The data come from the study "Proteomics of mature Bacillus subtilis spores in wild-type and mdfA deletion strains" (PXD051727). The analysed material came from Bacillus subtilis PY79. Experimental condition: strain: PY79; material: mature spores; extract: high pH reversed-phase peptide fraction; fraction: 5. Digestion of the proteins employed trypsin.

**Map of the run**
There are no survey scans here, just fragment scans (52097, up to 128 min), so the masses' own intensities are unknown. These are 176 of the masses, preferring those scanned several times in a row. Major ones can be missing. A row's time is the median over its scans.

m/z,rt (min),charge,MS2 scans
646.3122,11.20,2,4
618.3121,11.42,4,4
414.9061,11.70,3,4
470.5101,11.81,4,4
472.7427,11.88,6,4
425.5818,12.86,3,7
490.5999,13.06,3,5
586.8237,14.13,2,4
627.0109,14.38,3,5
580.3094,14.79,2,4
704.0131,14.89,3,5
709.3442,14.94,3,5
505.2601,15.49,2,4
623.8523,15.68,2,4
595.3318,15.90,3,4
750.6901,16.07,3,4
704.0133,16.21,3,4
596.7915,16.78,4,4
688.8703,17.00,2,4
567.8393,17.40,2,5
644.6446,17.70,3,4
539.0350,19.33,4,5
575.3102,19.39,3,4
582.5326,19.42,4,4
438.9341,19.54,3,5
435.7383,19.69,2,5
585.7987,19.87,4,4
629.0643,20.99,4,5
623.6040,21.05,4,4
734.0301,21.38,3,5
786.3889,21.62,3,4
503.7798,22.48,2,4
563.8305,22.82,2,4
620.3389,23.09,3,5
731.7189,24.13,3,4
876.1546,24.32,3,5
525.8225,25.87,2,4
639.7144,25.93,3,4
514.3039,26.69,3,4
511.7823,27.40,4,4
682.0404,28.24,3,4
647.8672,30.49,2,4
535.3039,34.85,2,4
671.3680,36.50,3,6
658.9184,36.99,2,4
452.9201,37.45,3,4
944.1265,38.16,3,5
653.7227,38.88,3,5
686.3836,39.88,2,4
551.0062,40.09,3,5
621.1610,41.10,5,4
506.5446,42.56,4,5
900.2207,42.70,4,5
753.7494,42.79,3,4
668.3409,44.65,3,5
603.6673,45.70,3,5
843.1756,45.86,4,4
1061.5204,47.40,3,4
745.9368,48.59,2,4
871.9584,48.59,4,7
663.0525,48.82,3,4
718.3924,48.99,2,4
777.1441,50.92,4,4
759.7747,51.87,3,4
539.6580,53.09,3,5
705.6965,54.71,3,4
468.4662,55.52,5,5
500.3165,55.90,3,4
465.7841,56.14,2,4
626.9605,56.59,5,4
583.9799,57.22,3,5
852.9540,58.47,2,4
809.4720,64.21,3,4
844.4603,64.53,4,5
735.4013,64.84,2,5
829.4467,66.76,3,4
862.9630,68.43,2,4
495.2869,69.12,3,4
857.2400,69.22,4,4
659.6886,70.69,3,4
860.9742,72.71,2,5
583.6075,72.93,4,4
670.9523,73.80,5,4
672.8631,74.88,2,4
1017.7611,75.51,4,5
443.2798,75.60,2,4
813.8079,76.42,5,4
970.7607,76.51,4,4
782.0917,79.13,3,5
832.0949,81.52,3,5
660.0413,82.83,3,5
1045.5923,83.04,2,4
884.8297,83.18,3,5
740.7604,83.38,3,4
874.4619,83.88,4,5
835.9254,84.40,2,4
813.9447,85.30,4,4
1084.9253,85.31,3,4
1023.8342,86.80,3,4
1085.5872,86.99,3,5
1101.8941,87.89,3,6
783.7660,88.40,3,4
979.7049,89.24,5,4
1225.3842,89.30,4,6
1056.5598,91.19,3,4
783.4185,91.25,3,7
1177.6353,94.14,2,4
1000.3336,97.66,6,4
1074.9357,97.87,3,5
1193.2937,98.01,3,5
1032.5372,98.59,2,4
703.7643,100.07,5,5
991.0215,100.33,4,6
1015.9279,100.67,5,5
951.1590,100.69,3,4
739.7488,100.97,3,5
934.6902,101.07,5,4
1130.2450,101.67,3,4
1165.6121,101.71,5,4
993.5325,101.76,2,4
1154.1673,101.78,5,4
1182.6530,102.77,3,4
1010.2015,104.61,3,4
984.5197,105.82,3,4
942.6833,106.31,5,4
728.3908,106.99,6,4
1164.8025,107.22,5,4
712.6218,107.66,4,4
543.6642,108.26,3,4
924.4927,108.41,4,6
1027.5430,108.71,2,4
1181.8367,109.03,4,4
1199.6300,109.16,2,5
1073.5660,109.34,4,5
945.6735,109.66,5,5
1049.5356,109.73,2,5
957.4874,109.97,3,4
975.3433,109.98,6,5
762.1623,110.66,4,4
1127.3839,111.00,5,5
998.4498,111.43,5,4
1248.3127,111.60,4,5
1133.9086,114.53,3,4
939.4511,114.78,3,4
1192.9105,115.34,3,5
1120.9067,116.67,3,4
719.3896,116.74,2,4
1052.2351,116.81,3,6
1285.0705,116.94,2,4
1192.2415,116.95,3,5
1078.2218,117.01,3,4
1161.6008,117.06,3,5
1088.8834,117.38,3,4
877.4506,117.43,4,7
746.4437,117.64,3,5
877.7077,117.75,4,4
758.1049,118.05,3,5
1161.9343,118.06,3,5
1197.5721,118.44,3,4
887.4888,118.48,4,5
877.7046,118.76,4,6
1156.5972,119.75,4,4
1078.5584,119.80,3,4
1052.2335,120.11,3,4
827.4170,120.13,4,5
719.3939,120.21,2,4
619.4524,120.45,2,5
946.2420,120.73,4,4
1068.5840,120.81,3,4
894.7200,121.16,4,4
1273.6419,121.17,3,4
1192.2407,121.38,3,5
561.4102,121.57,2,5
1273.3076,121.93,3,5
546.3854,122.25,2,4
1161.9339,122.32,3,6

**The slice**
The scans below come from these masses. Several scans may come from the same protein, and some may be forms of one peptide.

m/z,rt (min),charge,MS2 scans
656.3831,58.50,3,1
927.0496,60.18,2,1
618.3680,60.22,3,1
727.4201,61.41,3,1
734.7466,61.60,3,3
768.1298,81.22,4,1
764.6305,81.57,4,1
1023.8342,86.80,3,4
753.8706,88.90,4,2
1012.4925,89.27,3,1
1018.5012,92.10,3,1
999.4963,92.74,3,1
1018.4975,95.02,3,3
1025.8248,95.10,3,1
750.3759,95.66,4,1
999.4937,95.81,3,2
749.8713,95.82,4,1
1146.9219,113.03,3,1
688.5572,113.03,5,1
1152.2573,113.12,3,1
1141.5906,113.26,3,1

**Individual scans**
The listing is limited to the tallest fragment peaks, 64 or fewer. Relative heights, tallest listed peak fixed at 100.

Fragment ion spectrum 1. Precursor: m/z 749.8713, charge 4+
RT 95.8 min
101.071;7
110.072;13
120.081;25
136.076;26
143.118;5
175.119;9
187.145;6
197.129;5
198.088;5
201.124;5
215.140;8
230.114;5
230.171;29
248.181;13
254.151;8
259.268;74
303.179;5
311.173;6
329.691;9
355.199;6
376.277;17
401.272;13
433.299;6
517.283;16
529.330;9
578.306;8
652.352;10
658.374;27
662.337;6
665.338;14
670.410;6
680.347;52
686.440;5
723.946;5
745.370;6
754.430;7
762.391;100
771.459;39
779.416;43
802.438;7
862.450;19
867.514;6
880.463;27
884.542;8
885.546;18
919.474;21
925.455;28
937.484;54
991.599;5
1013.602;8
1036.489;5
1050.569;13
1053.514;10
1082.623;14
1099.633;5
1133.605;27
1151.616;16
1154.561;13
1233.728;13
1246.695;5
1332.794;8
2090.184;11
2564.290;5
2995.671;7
Marked peaks:
mz,ion
762.391,y7
937.484,b7
680.347,b4
779.416,b5
230.171,tag ion
925.455,y8
1133.605,b9-H2O
880.463,b6
136.076,immonium Y
120.081,immonium F
919.474,b7-H2O
862.450,b6-H2O
517.283,b3
1151.616,b9
665.338,y6
1050.569,b8
1154.561,y10
1053.514,y9
652.352,a4
175.119,y1
215.140,IT internal
578.306,y5
101.071,immonium Q
662.337,b4-H2O
187.145,IT-CO internal
745.370,p-H2O 4+
1246.695,b10-H2O
303.179,y3
230.114,TQ internal
1036.489,y9-NH3
197.129,IT-H2O internal
201.124,VT internal
Putative peptide: [+229.1629]-EASYVTGITLFADGGMTQYPSFQAGR [firm]
Source protein: Glucose 1-dehydrogenase (gdh, P12310)

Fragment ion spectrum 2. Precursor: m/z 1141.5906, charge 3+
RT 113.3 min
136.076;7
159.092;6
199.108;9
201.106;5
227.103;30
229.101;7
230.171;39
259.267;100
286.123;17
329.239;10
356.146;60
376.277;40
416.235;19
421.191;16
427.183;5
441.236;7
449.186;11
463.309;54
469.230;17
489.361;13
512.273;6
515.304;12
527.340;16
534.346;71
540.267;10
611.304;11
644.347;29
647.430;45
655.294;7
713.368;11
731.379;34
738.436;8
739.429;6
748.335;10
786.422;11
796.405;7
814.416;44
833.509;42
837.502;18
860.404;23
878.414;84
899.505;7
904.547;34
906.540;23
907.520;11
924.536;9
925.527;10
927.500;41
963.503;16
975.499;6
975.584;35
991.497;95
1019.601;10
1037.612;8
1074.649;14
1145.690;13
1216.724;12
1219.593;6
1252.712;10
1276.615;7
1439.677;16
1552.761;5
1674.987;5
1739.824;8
Marked peaks:
mz,ion
991.497,b7
878.414,b6
534.346,y3
356.146,EPE internal
463.309,y2
647.430,y4
814.416,b6-CH4SO
833.509,y5
927.500,y16-NH3 2+
376.277,y1
230.171,tag ion
975.584,y7
904.547,y6
731.379,b5
227.103,EP internal
644.347,b4
860.404,b6-H2O
416.235,b2
286.123,PMG internal
469.230,PEEI internal
1439.677,b11
963.503,a7
1074.649,y8
1145.690,y9
1216.724,y10
515.304,b3
449.186,PMGY internal
713.368,b5-H2O
611.304,PEEIAA internal
540.267,PEEIA internal
199.108,EP-CO internal
1276.615,b10
229.101,PM internal
136.076,immonium Y
159.092,immonium W
1219.593,b9
1552.761,b12
201.106,PM-CO internal
Putative peptide: [+229.1629]-ADVESM[+15.9949]IPMGYIGEPEEIAAVAAWLASK[+229.1629] [firm]
Source protein: Glucose 1-dehydrogenase (gdh, P12310)

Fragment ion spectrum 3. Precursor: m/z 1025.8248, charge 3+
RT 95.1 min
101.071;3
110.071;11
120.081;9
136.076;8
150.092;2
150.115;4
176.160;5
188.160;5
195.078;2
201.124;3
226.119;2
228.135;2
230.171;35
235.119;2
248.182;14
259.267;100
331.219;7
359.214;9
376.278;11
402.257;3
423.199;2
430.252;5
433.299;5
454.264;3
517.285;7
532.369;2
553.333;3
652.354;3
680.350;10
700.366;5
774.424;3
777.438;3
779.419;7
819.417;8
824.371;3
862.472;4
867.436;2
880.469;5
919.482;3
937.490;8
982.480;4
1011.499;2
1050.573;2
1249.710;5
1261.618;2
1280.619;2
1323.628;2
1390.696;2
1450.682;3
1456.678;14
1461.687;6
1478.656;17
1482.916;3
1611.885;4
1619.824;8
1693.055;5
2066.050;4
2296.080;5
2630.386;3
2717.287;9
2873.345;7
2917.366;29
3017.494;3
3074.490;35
Marked peaks:
mz,ion
230.171,tag ion
1456.678,y14
680.350,b4
359.214,b1
120.081,immonium F
2717.287,y26
819.417,y8
136.076,immonium Y
1619.824,b13
937.490,b7
517.285,b3
779.419,b5
331.219,a1
430.252,b2
880.469,b6
982.480,y9
919.482,b7-H2O
652.354,a4
101.071,immonium Q
402.257,a2
1323.628,y25 2+
1050.573,b8
Putative peptide: [+229.1629]-EASYVTGITLFADGGMTQYPSFQAGRG with a sodium ion in place of a proton (+21.982 Da); the site is not settled [tentative]
Source protein: Glucose 1-dehydrogenase (gdh, P12310), if the peptide is right

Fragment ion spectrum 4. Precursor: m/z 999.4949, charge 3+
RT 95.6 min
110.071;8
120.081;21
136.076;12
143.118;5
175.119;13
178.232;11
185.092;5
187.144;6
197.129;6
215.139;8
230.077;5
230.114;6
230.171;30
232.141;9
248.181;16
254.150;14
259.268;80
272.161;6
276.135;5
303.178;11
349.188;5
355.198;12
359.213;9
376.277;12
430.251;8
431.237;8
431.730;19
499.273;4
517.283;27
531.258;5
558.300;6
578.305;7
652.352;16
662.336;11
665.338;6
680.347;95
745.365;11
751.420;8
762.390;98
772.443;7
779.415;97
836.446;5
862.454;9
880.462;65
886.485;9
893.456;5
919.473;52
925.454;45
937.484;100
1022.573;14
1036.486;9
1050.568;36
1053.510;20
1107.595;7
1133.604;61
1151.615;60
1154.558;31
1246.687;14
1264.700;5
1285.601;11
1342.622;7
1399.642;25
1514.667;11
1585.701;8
The same neutral mass as scan 1, at another charge and at about the same time. Recurring here: that scan's y1, y3, y5, y6, y7, y8, y9 and y10.
Marked peaks:
mz,ion
937.484,b7
762.390,y7
779.415,b5
680.347,b4
880.462,b6
1133.604,b9-H2O
1151.615,b9
919.473,b7-H2O
925.454,y8
1050.568,b8
1154.558,y10
230.171,tag ion
517.283,b3
1399.642,y13
120.081,immonium F
1053.510,y9
652.352,a4
1246.687,b10-H2O
1022.573,a8
254.150,TGI-H2O internal
175.119,y1
136.076,immonium Y
1514.667,y14
662.336,b4-H2O
303.178,y3
745.365,y7-NH3
1285.601,y11
232.141,y2
862.454,b6-H2O
1036.486,y9-NH3
359.213,b1
430.251,b2
751.420,a5
215.139,IT internal
1585.701,y15
431.237,y4
1342.622,y12
578.305,y5
272.161,TGI internal
230.114,TQ internal
197.129,IT-H2O internal
187.144,IT-CO internal
665.338,y6
1264.700,b10
531.258,PSFQA internal
230.077,DGG internal
185.092,PS internal
276.135,FQ internal
499.273,b3-H2O
Putative peptide: [+229.1629]-EASYVTGITLFADGGMTQYPSFQAGR [firm]
Source protein: Glucose 1-dehydrogenase (gdh, P12310)

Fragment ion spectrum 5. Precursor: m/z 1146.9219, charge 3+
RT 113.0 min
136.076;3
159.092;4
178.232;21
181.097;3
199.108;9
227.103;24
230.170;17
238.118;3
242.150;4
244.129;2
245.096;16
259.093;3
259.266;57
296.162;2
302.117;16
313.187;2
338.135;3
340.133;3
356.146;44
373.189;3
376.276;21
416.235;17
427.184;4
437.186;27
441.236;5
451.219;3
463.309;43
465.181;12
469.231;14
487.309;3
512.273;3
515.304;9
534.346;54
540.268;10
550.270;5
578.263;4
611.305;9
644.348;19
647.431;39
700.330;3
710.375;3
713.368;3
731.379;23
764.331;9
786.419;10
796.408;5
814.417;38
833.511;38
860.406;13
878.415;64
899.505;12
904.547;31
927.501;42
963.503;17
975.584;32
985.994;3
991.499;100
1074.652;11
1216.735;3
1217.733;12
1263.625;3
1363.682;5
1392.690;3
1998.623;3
Compared with scan 2, this peptide measures about 15.99 Da heavier. The peaks in common include scan 2's y2, y3, y4, y5, y6, y7, y8 and y10.
Marked peaks:
mz,ion
991.499,b7
878.415,b6
534.346,y3
356.146,EPE internal
463.309,y2
927.501,y16-NH3 2+
647.431,y4
833.511,y5
814.417,b6-CH4SO
975.584,y7
904.547,y6
227.103,EP internal
731.379,b5
376.276,y1
644.348,b4
416.235,b2
230.170,tag ion
963.503,a7
245.096,PM[+15.9949] internal
302.117,PM[+15.9949]G internal
469.231,PEEI internal
860.406,b6-H2O
465.181,PM[+15.9949]GY internal
1074.652,y8
540.268,PEEIA internal
515.304,b3
611.305,PEEIAA internal
199.108,EP-CO internal
159.092,immonium W
578.263,PM[+15.9949]GYI internal
242.150,AAV internal
713.368,b5-H2O
1216.735,y10
487.309,a3
259.093,EE internal
338.135,EPE-H2O internal
136.076,immonium Y
313.187,AAVA internal
Putative peptide: [+229.1629]-ADVESM[+15.9949]IPM[+15.9949]GYIGEPEEIAAVAAWLASK[+229.1629] [firm]
Source protein: Glucose 1-dehydrogenase (gdh, P12310)

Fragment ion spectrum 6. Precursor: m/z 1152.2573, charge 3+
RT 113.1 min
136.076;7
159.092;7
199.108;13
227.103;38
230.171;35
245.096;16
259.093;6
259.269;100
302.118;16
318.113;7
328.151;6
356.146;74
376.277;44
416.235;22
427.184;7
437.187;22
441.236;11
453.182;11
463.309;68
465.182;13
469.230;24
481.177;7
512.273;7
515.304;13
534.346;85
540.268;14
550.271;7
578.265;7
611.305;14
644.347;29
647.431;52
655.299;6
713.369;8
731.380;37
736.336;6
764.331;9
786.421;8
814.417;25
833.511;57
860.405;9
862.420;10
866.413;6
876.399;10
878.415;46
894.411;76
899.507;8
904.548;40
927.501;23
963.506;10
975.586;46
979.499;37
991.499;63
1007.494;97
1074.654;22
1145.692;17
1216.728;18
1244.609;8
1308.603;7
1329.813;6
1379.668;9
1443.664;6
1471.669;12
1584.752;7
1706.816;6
Compared with scan 5, this peptide measures about 16.01 Da heavier. Shared peaks include scan 5's y2, y3, y4, y5, y6, y7, y8 and y10. Shifted by that mass: scan 5's b6 to 894.411, b7 to 1007.494.
Marked peaks:
mz,ion
1007.494,b7
534.346,y3
894.411,b6
356.146,EPE internal
463.309,y2
833.511,y5
647.431,y4
975.586,y7
376.277,y1
904.548,y6
227.103,EP internal
979.499,a7
731.380,b5
230.171,tag ion
644.347,b4
469.230,PEEI internal
927.501,y16-NH3 2+
1074.654,y8
416.235,b2
1216.728,y10
1145.692,y9
302.118,PM[+15.9949]G internal
245.096,PM[+15.9949] internal
540.268,PEEIA internal
611.305,PEEIAA internal
199.108,EP-CO internal
465.182,PM[+15.9949]GY internal
515.304,b3
1471.669,b11
876.399,b6-H2O
713.369,b5-H2O
1244.609,b10-CH4SO
1584.752,b12
578.265,PM[+15.9949]GYI internal
159.092,immonium W
1308.603,b10
136.076,immonium Y
259.093,EE internal
866.413,a6
1443.664,a11
1706.816,b14-CH4SO
1329.813,y11
Putative peptide: [+229.1629]-ADVESM[+31.9898]IPM[+15.9949]GYIGEPEEIAAVAAWLASK[+229.1629] [good]
Source protein: Glucose 1-dehydrogenase (gdh, P12310)

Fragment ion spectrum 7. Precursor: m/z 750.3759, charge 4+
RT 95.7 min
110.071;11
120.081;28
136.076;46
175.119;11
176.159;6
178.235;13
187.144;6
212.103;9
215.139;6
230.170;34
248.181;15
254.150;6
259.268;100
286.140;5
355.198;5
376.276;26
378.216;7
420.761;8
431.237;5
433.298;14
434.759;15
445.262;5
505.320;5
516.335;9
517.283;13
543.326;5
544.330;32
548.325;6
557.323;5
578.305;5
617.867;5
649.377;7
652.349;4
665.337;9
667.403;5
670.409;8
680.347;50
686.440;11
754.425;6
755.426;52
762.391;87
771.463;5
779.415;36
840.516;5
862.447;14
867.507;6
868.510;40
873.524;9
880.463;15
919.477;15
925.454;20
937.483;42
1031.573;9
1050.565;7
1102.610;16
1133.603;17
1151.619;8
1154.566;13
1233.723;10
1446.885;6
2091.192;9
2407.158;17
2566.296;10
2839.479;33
Marked peaks:
mz,ion
762.391,y7
680.347,b4
136.076,immonium Y
937.483,b7
779.415,b5
230.170,tag ion
120.081,immonium F
925.454,y8
1133.603,b9-H2O
919.477,b7-H2O
880.463,b6
862.447,b6-H2O
517.283,b3
1154.566,y10
175.119,y1
665.337,y6
1151.619,b9
1050.565,b8
187.144,IT-CO internal
215.139,IT internal
431.237,y4
578.305,y5
652.349,a4
Putative peptide: [+229.1629]-EASYVTGITLFADGGMTQYPSFQAGR isolated at M+2 [firm]
Source protein: Glucose 1-dehydrogenase (gdh, P12310)

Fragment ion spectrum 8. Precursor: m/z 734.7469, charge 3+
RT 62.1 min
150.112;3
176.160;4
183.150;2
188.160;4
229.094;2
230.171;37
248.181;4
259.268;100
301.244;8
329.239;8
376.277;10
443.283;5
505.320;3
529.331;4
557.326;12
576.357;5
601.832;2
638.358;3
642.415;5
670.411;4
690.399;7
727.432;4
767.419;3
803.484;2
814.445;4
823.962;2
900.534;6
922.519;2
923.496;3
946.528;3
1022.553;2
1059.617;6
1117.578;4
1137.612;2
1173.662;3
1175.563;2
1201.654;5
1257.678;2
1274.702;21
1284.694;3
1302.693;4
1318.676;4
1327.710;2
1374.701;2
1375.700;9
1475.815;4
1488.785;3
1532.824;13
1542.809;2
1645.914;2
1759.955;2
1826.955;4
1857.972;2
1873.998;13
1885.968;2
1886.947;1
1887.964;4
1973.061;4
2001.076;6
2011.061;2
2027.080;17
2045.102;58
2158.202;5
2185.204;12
Marked peaks: nothing assigned
Putative peptide: no reliable match

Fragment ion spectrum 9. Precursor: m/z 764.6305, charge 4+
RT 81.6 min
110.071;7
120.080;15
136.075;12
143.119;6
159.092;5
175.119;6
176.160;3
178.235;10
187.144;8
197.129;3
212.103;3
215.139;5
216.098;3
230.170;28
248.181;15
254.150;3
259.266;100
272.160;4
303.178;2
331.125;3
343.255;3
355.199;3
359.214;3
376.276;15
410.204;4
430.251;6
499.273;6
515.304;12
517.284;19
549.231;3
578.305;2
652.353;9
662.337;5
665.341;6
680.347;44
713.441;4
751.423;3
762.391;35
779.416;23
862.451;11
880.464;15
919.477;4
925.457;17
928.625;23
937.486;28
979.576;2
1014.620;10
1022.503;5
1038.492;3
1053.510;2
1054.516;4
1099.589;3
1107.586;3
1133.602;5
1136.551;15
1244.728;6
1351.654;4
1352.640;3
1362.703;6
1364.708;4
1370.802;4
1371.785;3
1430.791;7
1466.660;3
Marked peaks:
mz,ion
680.347,b4
937.486,b7
230.170,tag ion
779.416,b5
517.284,b3
880.464,b6
120.080,immonium F
136.075,immonium Y
862.451,b6-H2O
652.353,a4
430.251,b2
499.273,b3-H2O
662.337,b4-H2O
1133.602,b9-H2O
919.477,b7-H2O
272.160,TGI internal
254.150,TGI-H2O internal
359.214,b1
751.423,a5
Putative peptide: [+229.1629]-EASYVTGITLFADGGMTQYPSFQAGRG isolated at M+2 [fair]; or [+229.1629]-EASYVTGITLFADGGM[+15.9949]TLYPSFQAGRG isolated at M+1 [speculative]
More than one peptide fits the precursor and some of the fragments.
Source protein: Glucose 1-dehydrogenase (gdh, P12310), if the peptide is right

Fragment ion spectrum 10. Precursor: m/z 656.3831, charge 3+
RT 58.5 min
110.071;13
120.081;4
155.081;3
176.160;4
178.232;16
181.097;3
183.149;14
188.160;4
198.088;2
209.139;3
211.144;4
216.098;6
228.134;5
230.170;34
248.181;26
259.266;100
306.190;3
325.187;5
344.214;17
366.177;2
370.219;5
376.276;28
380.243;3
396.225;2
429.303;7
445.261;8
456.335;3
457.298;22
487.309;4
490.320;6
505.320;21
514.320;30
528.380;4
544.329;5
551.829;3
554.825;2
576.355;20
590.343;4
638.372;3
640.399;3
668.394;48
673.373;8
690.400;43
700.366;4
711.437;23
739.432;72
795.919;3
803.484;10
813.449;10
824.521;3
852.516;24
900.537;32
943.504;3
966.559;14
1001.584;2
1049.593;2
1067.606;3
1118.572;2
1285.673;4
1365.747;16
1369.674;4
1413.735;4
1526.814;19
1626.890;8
Marked peaks:
mz,ion
739.432,b6
668.394,b5
690.400,y4
230.170,tag ion
900.537,y6
514.320,b3
376.276,y1
852.516,b7
711.437,a6
457.298,b2
505.320,y2
576.355,y3
344.214,b1
183.149,PI-CO internal
966.559,b8
803.484,y5
673.373,y4-NH3
429.303,a2
216.098,NT internal
325.187,PIN internal
228.134,IN internal
211.144,PI internal
487.309,y2-H2O
1067.606,b9
824.521,a7
155.081,GP internal
640.399,a5
1049.593,b9-H2O
1001.584,y7
396.225,PINA internal
198.088,NT-H2O internal
Putative peptide: [+229.1629]-NIGPGAINTPINAEK[+229.1629] [firm]
Source protein: Glucose 1-dehydrogenase (gdh, P12310)

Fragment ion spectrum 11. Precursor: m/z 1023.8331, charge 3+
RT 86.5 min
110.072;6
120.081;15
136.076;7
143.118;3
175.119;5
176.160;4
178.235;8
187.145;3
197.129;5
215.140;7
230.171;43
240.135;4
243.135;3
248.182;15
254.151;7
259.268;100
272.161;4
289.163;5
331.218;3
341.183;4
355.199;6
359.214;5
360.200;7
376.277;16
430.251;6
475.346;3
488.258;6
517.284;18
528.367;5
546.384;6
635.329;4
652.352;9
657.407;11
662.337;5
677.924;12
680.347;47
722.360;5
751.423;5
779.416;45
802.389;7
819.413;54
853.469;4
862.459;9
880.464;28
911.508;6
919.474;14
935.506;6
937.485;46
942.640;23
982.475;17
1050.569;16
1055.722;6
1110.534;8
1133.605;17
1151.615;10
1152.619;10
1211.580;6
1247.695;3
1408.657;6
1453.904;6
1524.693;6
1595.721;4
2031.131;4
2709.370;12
Compared with scan 4, the neutral mass is about 73.01 Da heavier. Recurring here: scan 4's b2, b3, b4, b5, b6, b7, b8 and b9.
Marked peaks:
mz,ion
819.413,y8
680.347,b4
937.485,b7
779.416,b5
230.171,tag ion
880.464,b6
517.284,b3
1133.605,b9-H2O
982.475,y9
1050.569,b8
120.081,immonium F
919.474,b7-H2O
1152.619,b9 13C
1151.615,b9
652.352,a4
862.459,b6-H2O
1110.534,y10
360.200,y4
215.140,IT internal
254.151,TGI-H2O internal
802.389,y8-NH3
136.076,immonium Y
488.258,y5
1408.657,y14-CH4SO
430.251,b2
1211.580,y11
662.337,b4-H2O
722.360,y7
359.214,b1
751.423,a5
289.163,y3
197.129,IT-H2O internal
635.329,y6
272.161,TGI internal
331.218,a1
187.145,IT-CO internal
Putative peptide: [+229.1629]-EASYVTGITLFADGGM[+15.9949]TQYPSFQAGRG [firm]
Source protein: Glucose 1-dehydrogenase (gdh, P12310)

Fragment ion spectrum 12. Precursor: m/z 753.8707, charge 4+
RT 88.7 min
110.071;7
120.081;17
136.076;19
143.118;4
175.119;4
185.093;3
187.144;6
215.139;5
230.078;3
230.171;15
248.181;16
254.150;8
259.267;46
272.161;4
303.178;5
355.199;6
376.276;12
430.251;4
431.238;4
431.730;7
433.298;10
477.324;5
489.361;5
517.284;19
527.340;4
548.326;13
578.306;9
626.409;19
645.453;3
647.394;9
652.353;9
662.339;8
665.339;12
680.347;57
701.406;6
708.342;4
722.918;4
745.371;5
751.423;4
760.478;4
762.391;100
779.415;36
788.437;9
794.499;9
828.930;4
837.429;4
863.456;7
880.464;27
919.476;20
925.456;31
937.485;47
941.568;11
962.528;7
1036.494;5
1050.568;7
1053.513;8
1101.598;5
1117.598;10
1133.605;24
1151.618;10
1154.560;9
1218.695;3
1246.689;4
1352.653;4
Against scan 4, the neutral mass is about 15.99 Da heavier. The peaks in common include scan 4's y3, y4, y5, y6, y7, y8, y9 and y10.
Marked peaks:
mz,ion
762.391,y7
680.347,b4
937.485,b7
779.415,b5
925.456,y8
880.464,b6
1133.605,b9-H2O
919.476,b7-H2O
517.284,b3
136.076,immonium Y
120.081,immonium F
230.171,tag ion
665.339,y6
1151.618,b9
1154.560,y10
578.306,y5
652.353,a4
254.150,TGI-H2O internal
662.339,b4-H2O
1053.513,y9
1050.568,b8
187.144,IT-CO internal
1036.494,y9-NH3
745.371,y7-NH3
215.139,IT internal
303.178,y3
175.119,y1
431.238,y4
430.251,b2
751.423,a5
1246.689,b10-H2O
272.161,TGI internal
185.093,PS internal
230.078,DGG internal
Putative peptide: [+229.1629]-EASYVTGITLFADGGM[+15.9949]TQYPSFQAGR [firm]
Source protein: Glucose 1-dehydrogenase (gdh, P12310)

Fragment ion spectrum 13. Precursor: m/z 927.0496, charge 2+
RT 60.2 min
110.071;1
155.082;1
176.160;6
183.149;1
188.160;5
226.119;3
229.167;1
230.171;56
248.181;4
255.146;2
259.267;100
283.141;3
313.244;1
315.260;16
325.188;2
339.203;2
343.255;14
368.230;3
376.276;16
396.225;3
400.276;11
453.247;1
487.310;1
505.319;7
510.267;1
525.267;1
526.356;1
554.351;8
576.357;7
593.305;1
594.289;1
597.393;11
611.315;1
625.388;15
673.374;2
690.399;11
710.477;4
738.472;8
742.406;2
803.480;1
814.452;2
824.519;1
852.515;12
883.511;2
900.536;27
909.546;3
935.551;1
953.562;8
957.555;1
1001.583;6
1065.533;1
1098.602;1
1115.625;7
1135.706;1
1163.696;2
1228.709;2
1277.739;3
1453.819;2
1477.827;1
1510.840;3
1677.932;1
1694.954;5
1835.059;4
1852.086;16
Relative to scan 10, this peptide measures about 114.04 Da lighter. Recurring here: scan 10's y1, y2, y3, y4, y5, y6 and y7. Shifted by that mass: that scan's b2 to 343.255 (b1 here), b3 to 400.276 (b2 here), b5 to 554.351 (b4 here), b6 to 625.388 (b5 here), b7 to 738.472 (b6 here).
Marked peaks:
mz,ion
230.171,tag ion
900.536,y6
376.276,y1
315.260,a1
625.388,b5
343.255,b1
852.515,b7
690.399,y4
597.393,a5
400.276,b2
953.562,b8
554.351,b4
738.472,b6
1115.625,y8
505.319,y2
576.357,y3
1001.583,y7
710.477,a6
1510.840,y13
396.225,PINA internal
283.141,GPGA internal
1277.739,b11
226.119,PGA internal
1228.709,y9
325.188,PIN internal
673.374,y4-NH3
1453.819,y12
1163.696,b10
883.511,y6-NH3
339.203,PGAI internal
526.356,a4
824.519,a7
935.551,b8-H2O
1098.602,y8-NH3
803.480,y5
525.267,PINAE internal
155.082,GP internal
453.247,PGAIN internal
487.310,y2-H2O
1477.827,b13
1135.706,a10
Putative peptide: [+229.1629]-IGPGAINTPINAEK[+229.1629] [firm]
Source protein: Glucose 1-dehydrogenase (gdh, P12310)

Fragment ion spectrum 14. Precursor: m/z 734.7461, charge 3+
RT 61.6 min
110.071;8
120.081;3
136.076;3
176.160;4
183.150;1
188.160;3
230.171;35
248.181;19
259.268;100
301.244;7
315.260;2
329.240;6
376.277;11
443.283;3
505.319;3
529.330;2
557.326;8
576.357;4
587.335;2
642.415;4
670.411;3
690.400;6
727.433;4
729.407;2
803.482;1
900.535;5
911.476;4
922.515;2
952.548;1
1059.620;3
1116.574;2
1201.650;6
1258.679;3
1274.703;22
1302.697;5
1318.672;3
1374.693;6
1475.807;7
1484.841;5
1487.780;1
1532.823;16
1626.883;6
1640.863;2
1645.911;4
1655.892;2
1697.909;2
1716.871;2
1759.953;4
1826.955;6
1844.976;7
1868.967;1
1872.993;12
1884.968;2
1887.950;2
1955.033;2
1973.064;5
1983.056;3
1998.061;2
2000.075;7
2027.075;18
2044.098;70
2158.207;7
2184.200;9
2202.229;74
Marked peaks: nothing assigned
Putative peptide: unknown

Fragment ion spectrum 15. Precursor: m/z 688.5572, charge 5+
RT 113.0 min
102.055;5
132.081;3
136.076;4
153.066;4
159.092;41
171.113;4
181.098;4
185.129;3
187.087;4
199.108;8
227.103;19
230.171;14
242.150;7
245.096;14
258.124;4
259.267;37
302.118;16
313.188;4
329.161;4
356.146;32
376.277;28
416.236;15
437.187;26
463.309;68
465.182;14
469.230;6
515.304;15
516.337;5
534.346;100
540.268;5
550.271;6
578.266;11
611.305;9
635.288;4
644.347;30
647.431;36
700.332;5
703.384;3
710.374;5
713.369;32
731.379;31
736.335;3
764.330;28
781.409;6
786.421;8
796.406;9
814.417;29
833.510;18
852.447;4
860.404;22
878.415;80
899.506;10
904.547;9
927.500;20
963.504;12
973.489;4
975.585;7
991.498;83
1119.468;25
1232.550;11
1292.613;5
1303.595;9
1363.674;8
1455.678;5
Same neutral mass as scan 5, in a different charge state and at about the same time. Shared peaks include scan 5's b7, y1, y2, y3, y4, y5, y6 and y7.
Marked peaks:
mz,ion
534.346,y3
991.498,b7
878.415,b6
463.309,y2
159.092,immonium W
647.431,y4
713.369,b5-H2O
356.146,EPE internal
731.379,b5
644.347,b4
814.417,b6-CH4SO
376.277,y1
860.404,b6-H2O
927.500,y16-NH3 2+
227.103,EP internal
833.510,y5
302.118,PM[+15.9949]G internal
416.236,b2
515.304,b3
245.096,PM[+15.9949] internal
465.182,PM[+15.9949]GY internal
230.171,tag ion
963.504,a7
578.266,PM[+15.9949]GYI internal
611.305,PEEIAA internal
904.547,y6
199.108,EP-CO internal
242.150,AAV internal
975.585,y7
469.230,PEEI internal
1455.678,b11
540.268,PEEIA internal
102.055,immonium E
1292.613,b10
516.337,y3-H2O
136.076,immonium Y
258.124,AW internal
313.188,AAVA internal
973.489,b7-H2O
329.161,AAW internal
171.113,IG internal
635.288,PM[+15.9949]GYIG internal
185.129,IA internal
703.384,a5
Putative peptide: [+229.1629]-ADVESM[+15.9949]IPM[+15.9949]GYIGEPEEIAAVAAWLASK[+229.1629] [firm]
Source protein: Glucose 1-dehydrogenase (gdh, P12310)

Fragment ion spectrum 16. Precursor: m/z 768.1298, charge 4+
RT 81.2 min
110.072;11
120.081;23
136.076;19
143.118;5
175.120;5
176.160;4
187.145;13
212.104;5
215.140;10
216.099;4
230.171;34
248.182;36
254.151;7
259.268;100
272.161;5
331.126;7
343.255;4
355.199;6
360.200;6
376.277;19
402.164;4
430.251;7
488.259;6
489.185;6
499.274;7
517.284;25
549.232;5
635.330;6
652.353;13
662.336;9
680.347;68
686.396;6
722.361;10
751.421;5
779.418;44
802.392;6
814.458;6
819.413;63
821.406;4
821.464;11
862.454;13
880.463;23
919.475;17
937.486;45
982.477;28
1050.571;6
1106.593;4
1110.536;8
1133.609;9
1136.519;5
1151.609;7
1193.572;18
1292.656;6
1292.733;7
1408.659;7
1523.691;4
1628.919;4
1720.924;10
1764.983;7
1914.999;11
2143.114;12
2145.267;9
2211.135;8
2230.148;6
The same neutral mass as scan 11, at another charge, but 5 min earlier. Recurring here: that scan's b9, y4, y5, y6, y7, y8, y9 and y10.
Marked peaks:
mz,ion
680.347,b4
819.413,y8
937.486,b7
779.418,b5
230.171,tag ion
982.477,y9
517.284,b3
880.463,b6
120.081,immonium F
136.076,immonium Y
1193.572,y11-H2O
919.475,b7-H2O
862.454,b6-H2O
652.353,a4
187.145,IT-CO internal
722.361,y7
215.140,IT internal
662.336,b4-H2O
1133.609,b9-H2O
1110.536,y10
254.151,TGI-H2O internal
499.274,b3-H2O
430.251,b2
1151.609,b9
1408.659,y14-CH4SO
635.330,y6
802.392,y8-NH3
360.200,y4
488.259,y5
1050.571,b8
751.421,a5
272.161,TGI internal
1523.691,y15-CH4SO
Putative peptide: [+229.1629]-EASYVTGITLFADGGM[+15.9949]TQYPSFQAGRG [firm]
Source protein: Glucose 1-dehydrogenase (gdh, P12310)

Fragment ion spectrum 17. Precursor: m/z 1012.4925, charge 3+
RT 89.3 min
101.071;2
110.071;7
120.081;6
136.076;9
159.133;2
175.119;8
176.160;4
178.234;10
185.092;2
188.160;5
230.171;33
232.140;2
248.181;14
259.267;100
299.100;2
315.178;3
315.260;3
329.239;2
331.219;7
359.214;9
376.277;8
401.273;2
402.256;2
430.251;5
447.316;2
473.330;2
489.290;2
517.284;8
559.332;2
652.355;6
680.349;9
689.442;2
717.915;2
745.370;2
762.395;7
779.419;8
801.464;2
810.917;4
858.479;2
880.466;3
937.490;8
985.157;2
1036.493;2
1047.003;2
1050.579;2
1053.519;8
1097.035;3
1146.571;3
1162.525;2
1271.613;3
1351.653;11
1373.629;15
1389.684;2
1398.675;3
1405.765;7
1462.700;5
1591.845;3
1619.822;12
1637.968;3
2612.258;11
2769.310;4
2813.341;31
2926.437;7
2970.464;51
Marked peaks:
mz,ion
230.171,tag ion
680.349,b4
136.076,immonium Y
359.214,b1
517.284,b3
937.490,b7
779.419,b5
331.219,a1
652.355,a4
120.081,immonium F
430.251,b2
880.466,b6
1050.579,b8
402.256,a2
232.140,y2
101.071,immonium Q
489.290,a3
Putative peptide: [+229.1629]-EASYVTGIT[-18.0106]LFADGGMTQYPSFQAGRG [speculative]; or [+229.1629]-EASYVTGITLFADGGMT[-18.0106]QYPSFQAGRG [speculative]; or [+229.1629]-EASYVTGITLFADGGMTQYPS[-18.0106]FQAGRG [speculative]
The peaks do not settle the modification site.
Source protein: Glucose 1-dehydrogenase (gdh, P12310), if the peptide is right

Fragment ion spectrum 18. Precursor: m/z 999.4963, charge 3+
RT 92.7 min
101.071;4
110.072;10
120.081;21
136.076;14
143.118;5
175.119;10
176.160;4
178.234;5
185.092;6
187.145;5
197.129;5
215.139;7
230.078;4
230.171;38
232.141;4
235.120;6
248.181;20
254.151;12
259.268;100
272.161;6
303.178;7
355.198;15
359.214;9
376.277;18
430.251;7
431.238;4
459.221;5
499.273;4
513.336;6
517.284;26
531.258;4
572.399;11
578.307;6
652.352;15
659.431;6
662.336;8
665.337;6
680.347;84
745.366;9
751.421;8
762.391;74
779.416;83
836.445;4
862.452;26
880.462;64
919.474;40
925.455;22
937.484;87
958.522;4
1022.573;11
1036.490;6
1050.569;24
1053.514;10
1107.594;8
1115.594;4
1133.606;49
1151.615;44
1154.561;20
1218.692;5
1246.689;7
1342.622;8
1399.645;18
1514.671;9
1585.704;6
Same precursor as scan 4, but 3 min earlier. Shared peaks include that scan's y7, y8, y9, y10, y12, y13, y14 and y15.
Marked peaks:
mz,ion
937.484,b7
680.347,b4
779.416,b5
762.391,y7
880.462,b6
1133.606,b9-H2O
1151.615,b9
919.474,b7-H2O
230.171,tag ion
517.284,b3
862.452,b6-H2O
1050.569,b8
925.455,y8
120.081,immonium F
1154.561,y10
1399.645,y13
652.352,a4
136.076,immonium Y
254.151,TGI-H2O internal
1022.573,a8
175.119,y1
1053.514,y9
745.366,y7-NH3
1514.671,y14
359.214,b1
662.336,b4-H2O
751.421,a5
1342.622,y12
303.178,y3
430.251,b2
215.139,IT internal
1246.689,b10-H2O
1585.704,y15
665.337,y6
578.307,y5
272.161,TGI internal
1036.490,y9-NH3
185.092,PS internal
187.145,IT-CO internal
197.129,IT-H2O internal
531.258,PSFQA internal
230.078,DGG internal
101.071,immonium Q
499.273,b3-H2O
232.141,y2
431.238,y4
Putative peptide: [+229.1629]-EASYVTGITLFADGGMTQYPSFQAGR [firm]
Source protein: Glucose 1-dehydrogenase (gdh, P12310)

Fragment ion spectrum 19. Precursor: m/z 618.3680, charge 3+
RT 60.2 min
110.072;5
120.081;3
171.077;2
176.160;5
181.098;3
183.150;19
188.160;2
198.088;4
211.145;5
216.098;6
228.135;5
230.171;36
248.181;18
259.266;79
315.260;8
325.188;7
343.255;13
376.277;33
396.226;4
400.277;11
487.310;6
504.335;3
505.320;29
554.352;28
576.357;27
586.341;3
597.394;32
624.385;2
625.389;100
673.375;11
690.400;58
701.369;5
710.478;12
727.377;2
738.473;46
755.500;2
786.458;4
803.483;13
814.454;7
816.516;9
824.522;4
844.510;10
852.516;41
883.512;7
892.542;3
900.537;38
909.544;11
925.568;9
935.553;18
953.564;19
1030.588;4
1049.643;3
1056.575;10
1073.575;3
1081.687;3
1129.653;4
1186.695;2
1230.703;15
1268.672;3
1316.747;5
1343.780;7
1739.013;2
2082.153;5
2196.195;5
Same neutral mass as scan 13, in a different charge state and at about the same time. Recurring here: scan 13's b7, b8, y1, y2, y3, y4, y5 and y6.
Marked peaks:
mz,ion
625.389,b5
690.400,y4
738.473,b6
852.516,b7
900.537,y6
230.171,tag ion
376.277,y1
597.394,a5
505.320,y2
554.352,b4
576.357,y3
953.564,b8
183.150,PI-CO internal
935.553,b8-H2O
343.255,b1
803.483,y5
710.478,a6
400.277,b2
673.375,y4-NH3
925.568,a8
315.260,a1
883.512,y6-NH3
325.188,PIN internal
216.098,NT internal
487.310,y2-H2O
211.145,PI internal
228.135,IN internal
198.088,NT-H2O internal
786.458,y5-NH3
824.522,a7
396.226,PINA internal
Putative peptide: [+229.1629]-IGPGAINTPINAEK[+229.1629] [firm]
Source protein: Glucose 1-dehydrogenase (gdh, P12310)

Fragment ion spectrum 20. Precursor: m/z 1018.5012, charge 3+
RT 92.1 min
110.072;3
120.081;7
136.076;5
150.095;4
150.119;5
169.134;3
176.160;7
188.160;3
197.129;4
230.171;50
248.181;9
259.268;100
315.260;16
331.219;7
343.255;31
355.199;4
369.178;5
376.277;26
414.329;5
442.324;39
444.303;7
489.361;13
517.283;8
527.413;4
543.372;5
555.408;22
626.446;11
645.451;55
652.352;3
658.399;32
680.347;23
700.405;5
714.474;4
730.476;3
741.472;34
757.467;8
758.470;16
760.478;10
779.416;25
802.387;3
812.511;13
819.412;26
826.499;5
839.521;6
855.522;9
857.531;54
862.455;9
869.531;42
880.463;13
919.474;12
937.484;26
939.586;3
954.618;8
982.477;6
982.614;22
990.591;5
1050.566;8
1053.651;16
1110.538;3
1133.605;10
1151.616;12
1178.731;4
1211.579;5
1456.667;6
Compared with scan 11, this peptide measures about 16.00 Da lighter. Shared peaks include scan 11's b6, b7, b8, b9, y8, y9, y10 and y11.
Marked peaks:
mz,ion
230.171,tag ion
937.484,b7
819.412,y8
779.416,b5
680.347,b4
880.463,b6
919.474,b7-H2O
1151.616,b9
1133.605,b9-H2O
862.455,b6-H2O
517.283,b3
1050.566,b8
331.219,a1
120.081,immonium F
1456.667,y14
982.477,y9
136.076,immonium Y
1211.579,y11
802.387,y8-NH3
1110.538,y10
652.352,a4
Putative peptide: [+229.1629]-EASYVTGITLFADGGMTQYPSFQAGRG [good]
Source protein: Glucose 1-dehydrogenase (gdh, P12310)

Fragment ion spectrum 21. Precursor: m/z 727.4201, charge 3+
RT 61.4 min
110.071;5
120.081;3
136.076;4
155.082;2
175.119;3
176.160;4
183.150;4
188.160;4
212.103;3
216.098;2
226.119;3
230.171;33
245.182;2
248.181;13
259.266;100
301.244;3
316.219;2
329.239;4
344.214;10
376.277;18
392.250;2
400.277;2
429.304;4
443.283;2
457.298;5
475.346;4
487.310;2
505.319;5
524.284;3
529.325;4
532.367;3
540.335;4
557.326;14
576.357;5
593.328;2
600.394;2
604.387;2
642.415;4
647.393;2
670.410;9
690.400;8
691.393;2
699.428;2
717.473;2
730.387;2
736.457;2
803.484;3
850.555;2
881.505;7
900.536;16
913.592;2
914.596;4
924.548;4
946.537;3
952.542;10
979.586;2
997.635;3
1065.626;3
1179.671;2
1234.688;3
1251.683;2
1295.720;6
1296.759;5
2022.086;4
Against scan 10, the neutral mass is about 213.11 Da heavier. Shared peaks include scan 10's y1, y2, y3, y4, y5 and y6. Shifted by that mass: scan 10's b1 to 557.326 (b3 here), b2 to 670.410 (b4 here), b5 to 881.505 (b7 here), b6 to 952.542 (b8 here), b7 to 1065.626 (b9 here).
Marked peaks:
mz,ion
230.171,tag ion
376.277,y1
900.536,y6
557.326,b3
952.542,b8
670.410,b4
690.400,y4
881.505,b7
576.357,y3
505.319,y2
529.325,a3
924.548,a8
642.415,a4
329.239,b1
226.119,PGA internal
803.484,y5
212.103,GPG internal
301.244,a1
1065.626,b9
443.283,b2
487.310,y2-H2O
1179.671,b10
Putative peptide: [+229.1629]-VNNIGPGAINTPINAEK[+229.1629] [firm]
Source protein: Glucose 1-dehydrogenase (gdh, P12310)

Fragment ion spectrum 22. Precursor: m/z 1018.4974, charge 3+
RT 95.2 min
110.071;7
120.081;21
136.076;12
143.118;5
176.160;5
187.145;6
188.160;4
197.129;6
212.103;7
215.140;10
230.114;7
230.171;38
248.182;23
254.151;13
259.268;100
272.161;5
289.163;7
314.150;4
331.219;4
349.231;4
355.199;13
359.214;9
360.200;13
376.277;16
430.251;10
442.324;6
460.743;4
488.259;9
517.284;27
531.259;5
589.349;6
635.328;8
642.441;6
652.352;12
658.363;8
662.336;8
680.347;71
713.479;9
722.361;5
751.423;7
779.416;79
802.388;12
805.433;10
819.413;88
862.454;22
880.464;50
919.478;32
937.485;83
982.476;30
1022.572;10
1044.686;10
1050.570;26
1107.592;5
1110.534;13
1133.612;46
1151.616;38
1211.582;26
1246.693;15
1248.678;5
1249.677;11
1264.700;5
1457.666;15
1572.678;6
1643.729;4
Same precursor as scan 20, but 3 min later. Shared peaks include that scan's b6, b7, b8, b9, y8, y9, y10 and y11.
Marked peaks:
mz,ion
819.413,y8
937.485,b7
779.416,b5
680.347,b4
880.464,b6
1133.612,b9-H2O
230.171,tag ion
1151.616,b9
919.478,b7-H2O
982.476,y9
517.284,b3
1050.570,b8
1211.582,y11
862.454,b6-H2O
120.081,immonium F
1246.693,b10-H2O
254.151,TGI-H2O internal
1110.534,y10
360.200,y4
136.076,immonium Y
802.388,y8-NH3
652.352,a4
215.140,IT internal
430.251,b2
1022.572,a8
488.259,y5
359.214,b1
662.336,b4-H2O
635.328,y6
751.423,a5
230.114,TQ internal
212.103,TQ-H2O internal
289.163,y3
197.129,IT-H2O internal
187.145,IT-CO internal
272.161,TGI internal
1264.700,b10
531.259,PSFQA internal
722.361,y7
331.219,a1
Putative peptide: [+229.1629]-EASYVTGITLFADGGMTQYPSFQAGRG [firm]
Source protein: Glucose 1-dehydrogenase (gdh, P12310)

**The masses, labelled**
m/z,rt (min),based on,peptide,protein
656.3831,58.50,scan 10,[+229.1629]-NIGPGAINTPINAEK[+229.1629],gdh
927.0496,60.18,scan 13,[+229.1629]-IGPGAINTPINAEK[+229.1629],gdh
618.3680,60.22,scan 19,[+229.1629]-IGPGAINTPINAEK[+229.1629],gdh
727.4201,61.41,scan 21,[+229.1629]-VNNIGPGAINTPINAEK[+229.1629],gdh
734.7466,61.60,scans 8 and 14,not assigned,-
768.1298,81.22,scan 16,[+229.1629]-EASYVTGITLFADGGM[+15.9949]TQYPSFQAGRG,gdh
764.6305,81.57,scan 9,[+229.1629]-EASYVTGITLFADGGMTQYPSFQAGRG isolated at M+2 (uncertain),"gdh, if the peptide is right"
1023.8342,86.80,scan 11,[+229.1629]-EASYVTGITLFADGGM[+15.9949]TQYPSFQAGRG,gdh
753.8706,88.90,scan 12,[+229.1629]-EASYVTGITLFADGGM[+15.9949]TQYPSFQAGR,gdh
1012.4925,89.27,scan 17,[+229.1629]-EASYVTGIT[-18.0106]LFADGGMTQYPSFQAGRG (only a guess),"gdh, if the peptide is right"
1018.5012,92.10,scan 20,[+229.1629]-EASYVTGITLFADGGMTQYPSFQAGRG,gdh
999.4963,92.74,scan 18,[+229.1629]-EASYVTGITLFADGGMTQYPSFQAGR,gdh
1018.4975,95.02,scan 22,[+229.1629]-EASYVTGITLFADGGMTQYPSFQAGRG,gdh
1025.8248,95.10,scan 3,"[+229.1629]-EASYVTGITLFADGGMTQYPSFQAGRG, carrying a sodium ion in place of a proton (+21.982 Da) at an undetermined site (only a guess)","gdh, if the peptide is right"
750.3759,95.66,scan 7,[+229.1629]-EASYVTGITLFADGGMTQYPSFQAGR isolated at M+2,gdh
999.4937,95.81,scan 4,[+229.1629]-EASYVTGITLFADGGMTQYPSFQAGR,gdh
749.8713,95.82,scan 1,[+229.1629]-EASYVTGITLFADGGMTQYPSFQAGR,gdh
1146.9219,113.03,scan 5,[+229.1629]-ADVESM[+15.9949]IPM[+15.9949]GYIGEPEEIAAVAAWLASK[+229.1629],gdh
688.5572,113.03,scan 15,[+229.1629]-ADVESM[+15.9949]IPM[+15.9949]GYIGEPEEIAAVAAWLASK[+229.1629],gdh
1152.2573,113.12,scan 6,[+229.1629]-ADVESM[+31.9898]IPM[+15.9949]GYIGEPEEIAAVAAWLASK[+229.1629],gdh
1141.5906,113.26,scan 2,[+229.1629]-ADVESM[+15.9949]IPMGYIGEPEEIAAVAAWLASK[+229.1629],gdh

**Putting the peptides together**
- Scans 1, 2, 4, 5, 6, 7, 10, 11, 12, 13, 15, 16, 18, 19, 20, 21 and 22: 6 peptides of Glucose 1-dehydrogenase (gdh, P12310). These scans cover residues 183-199 and 207-261 of its 261 residues. Scans 3, 9 and 17 may belong here too.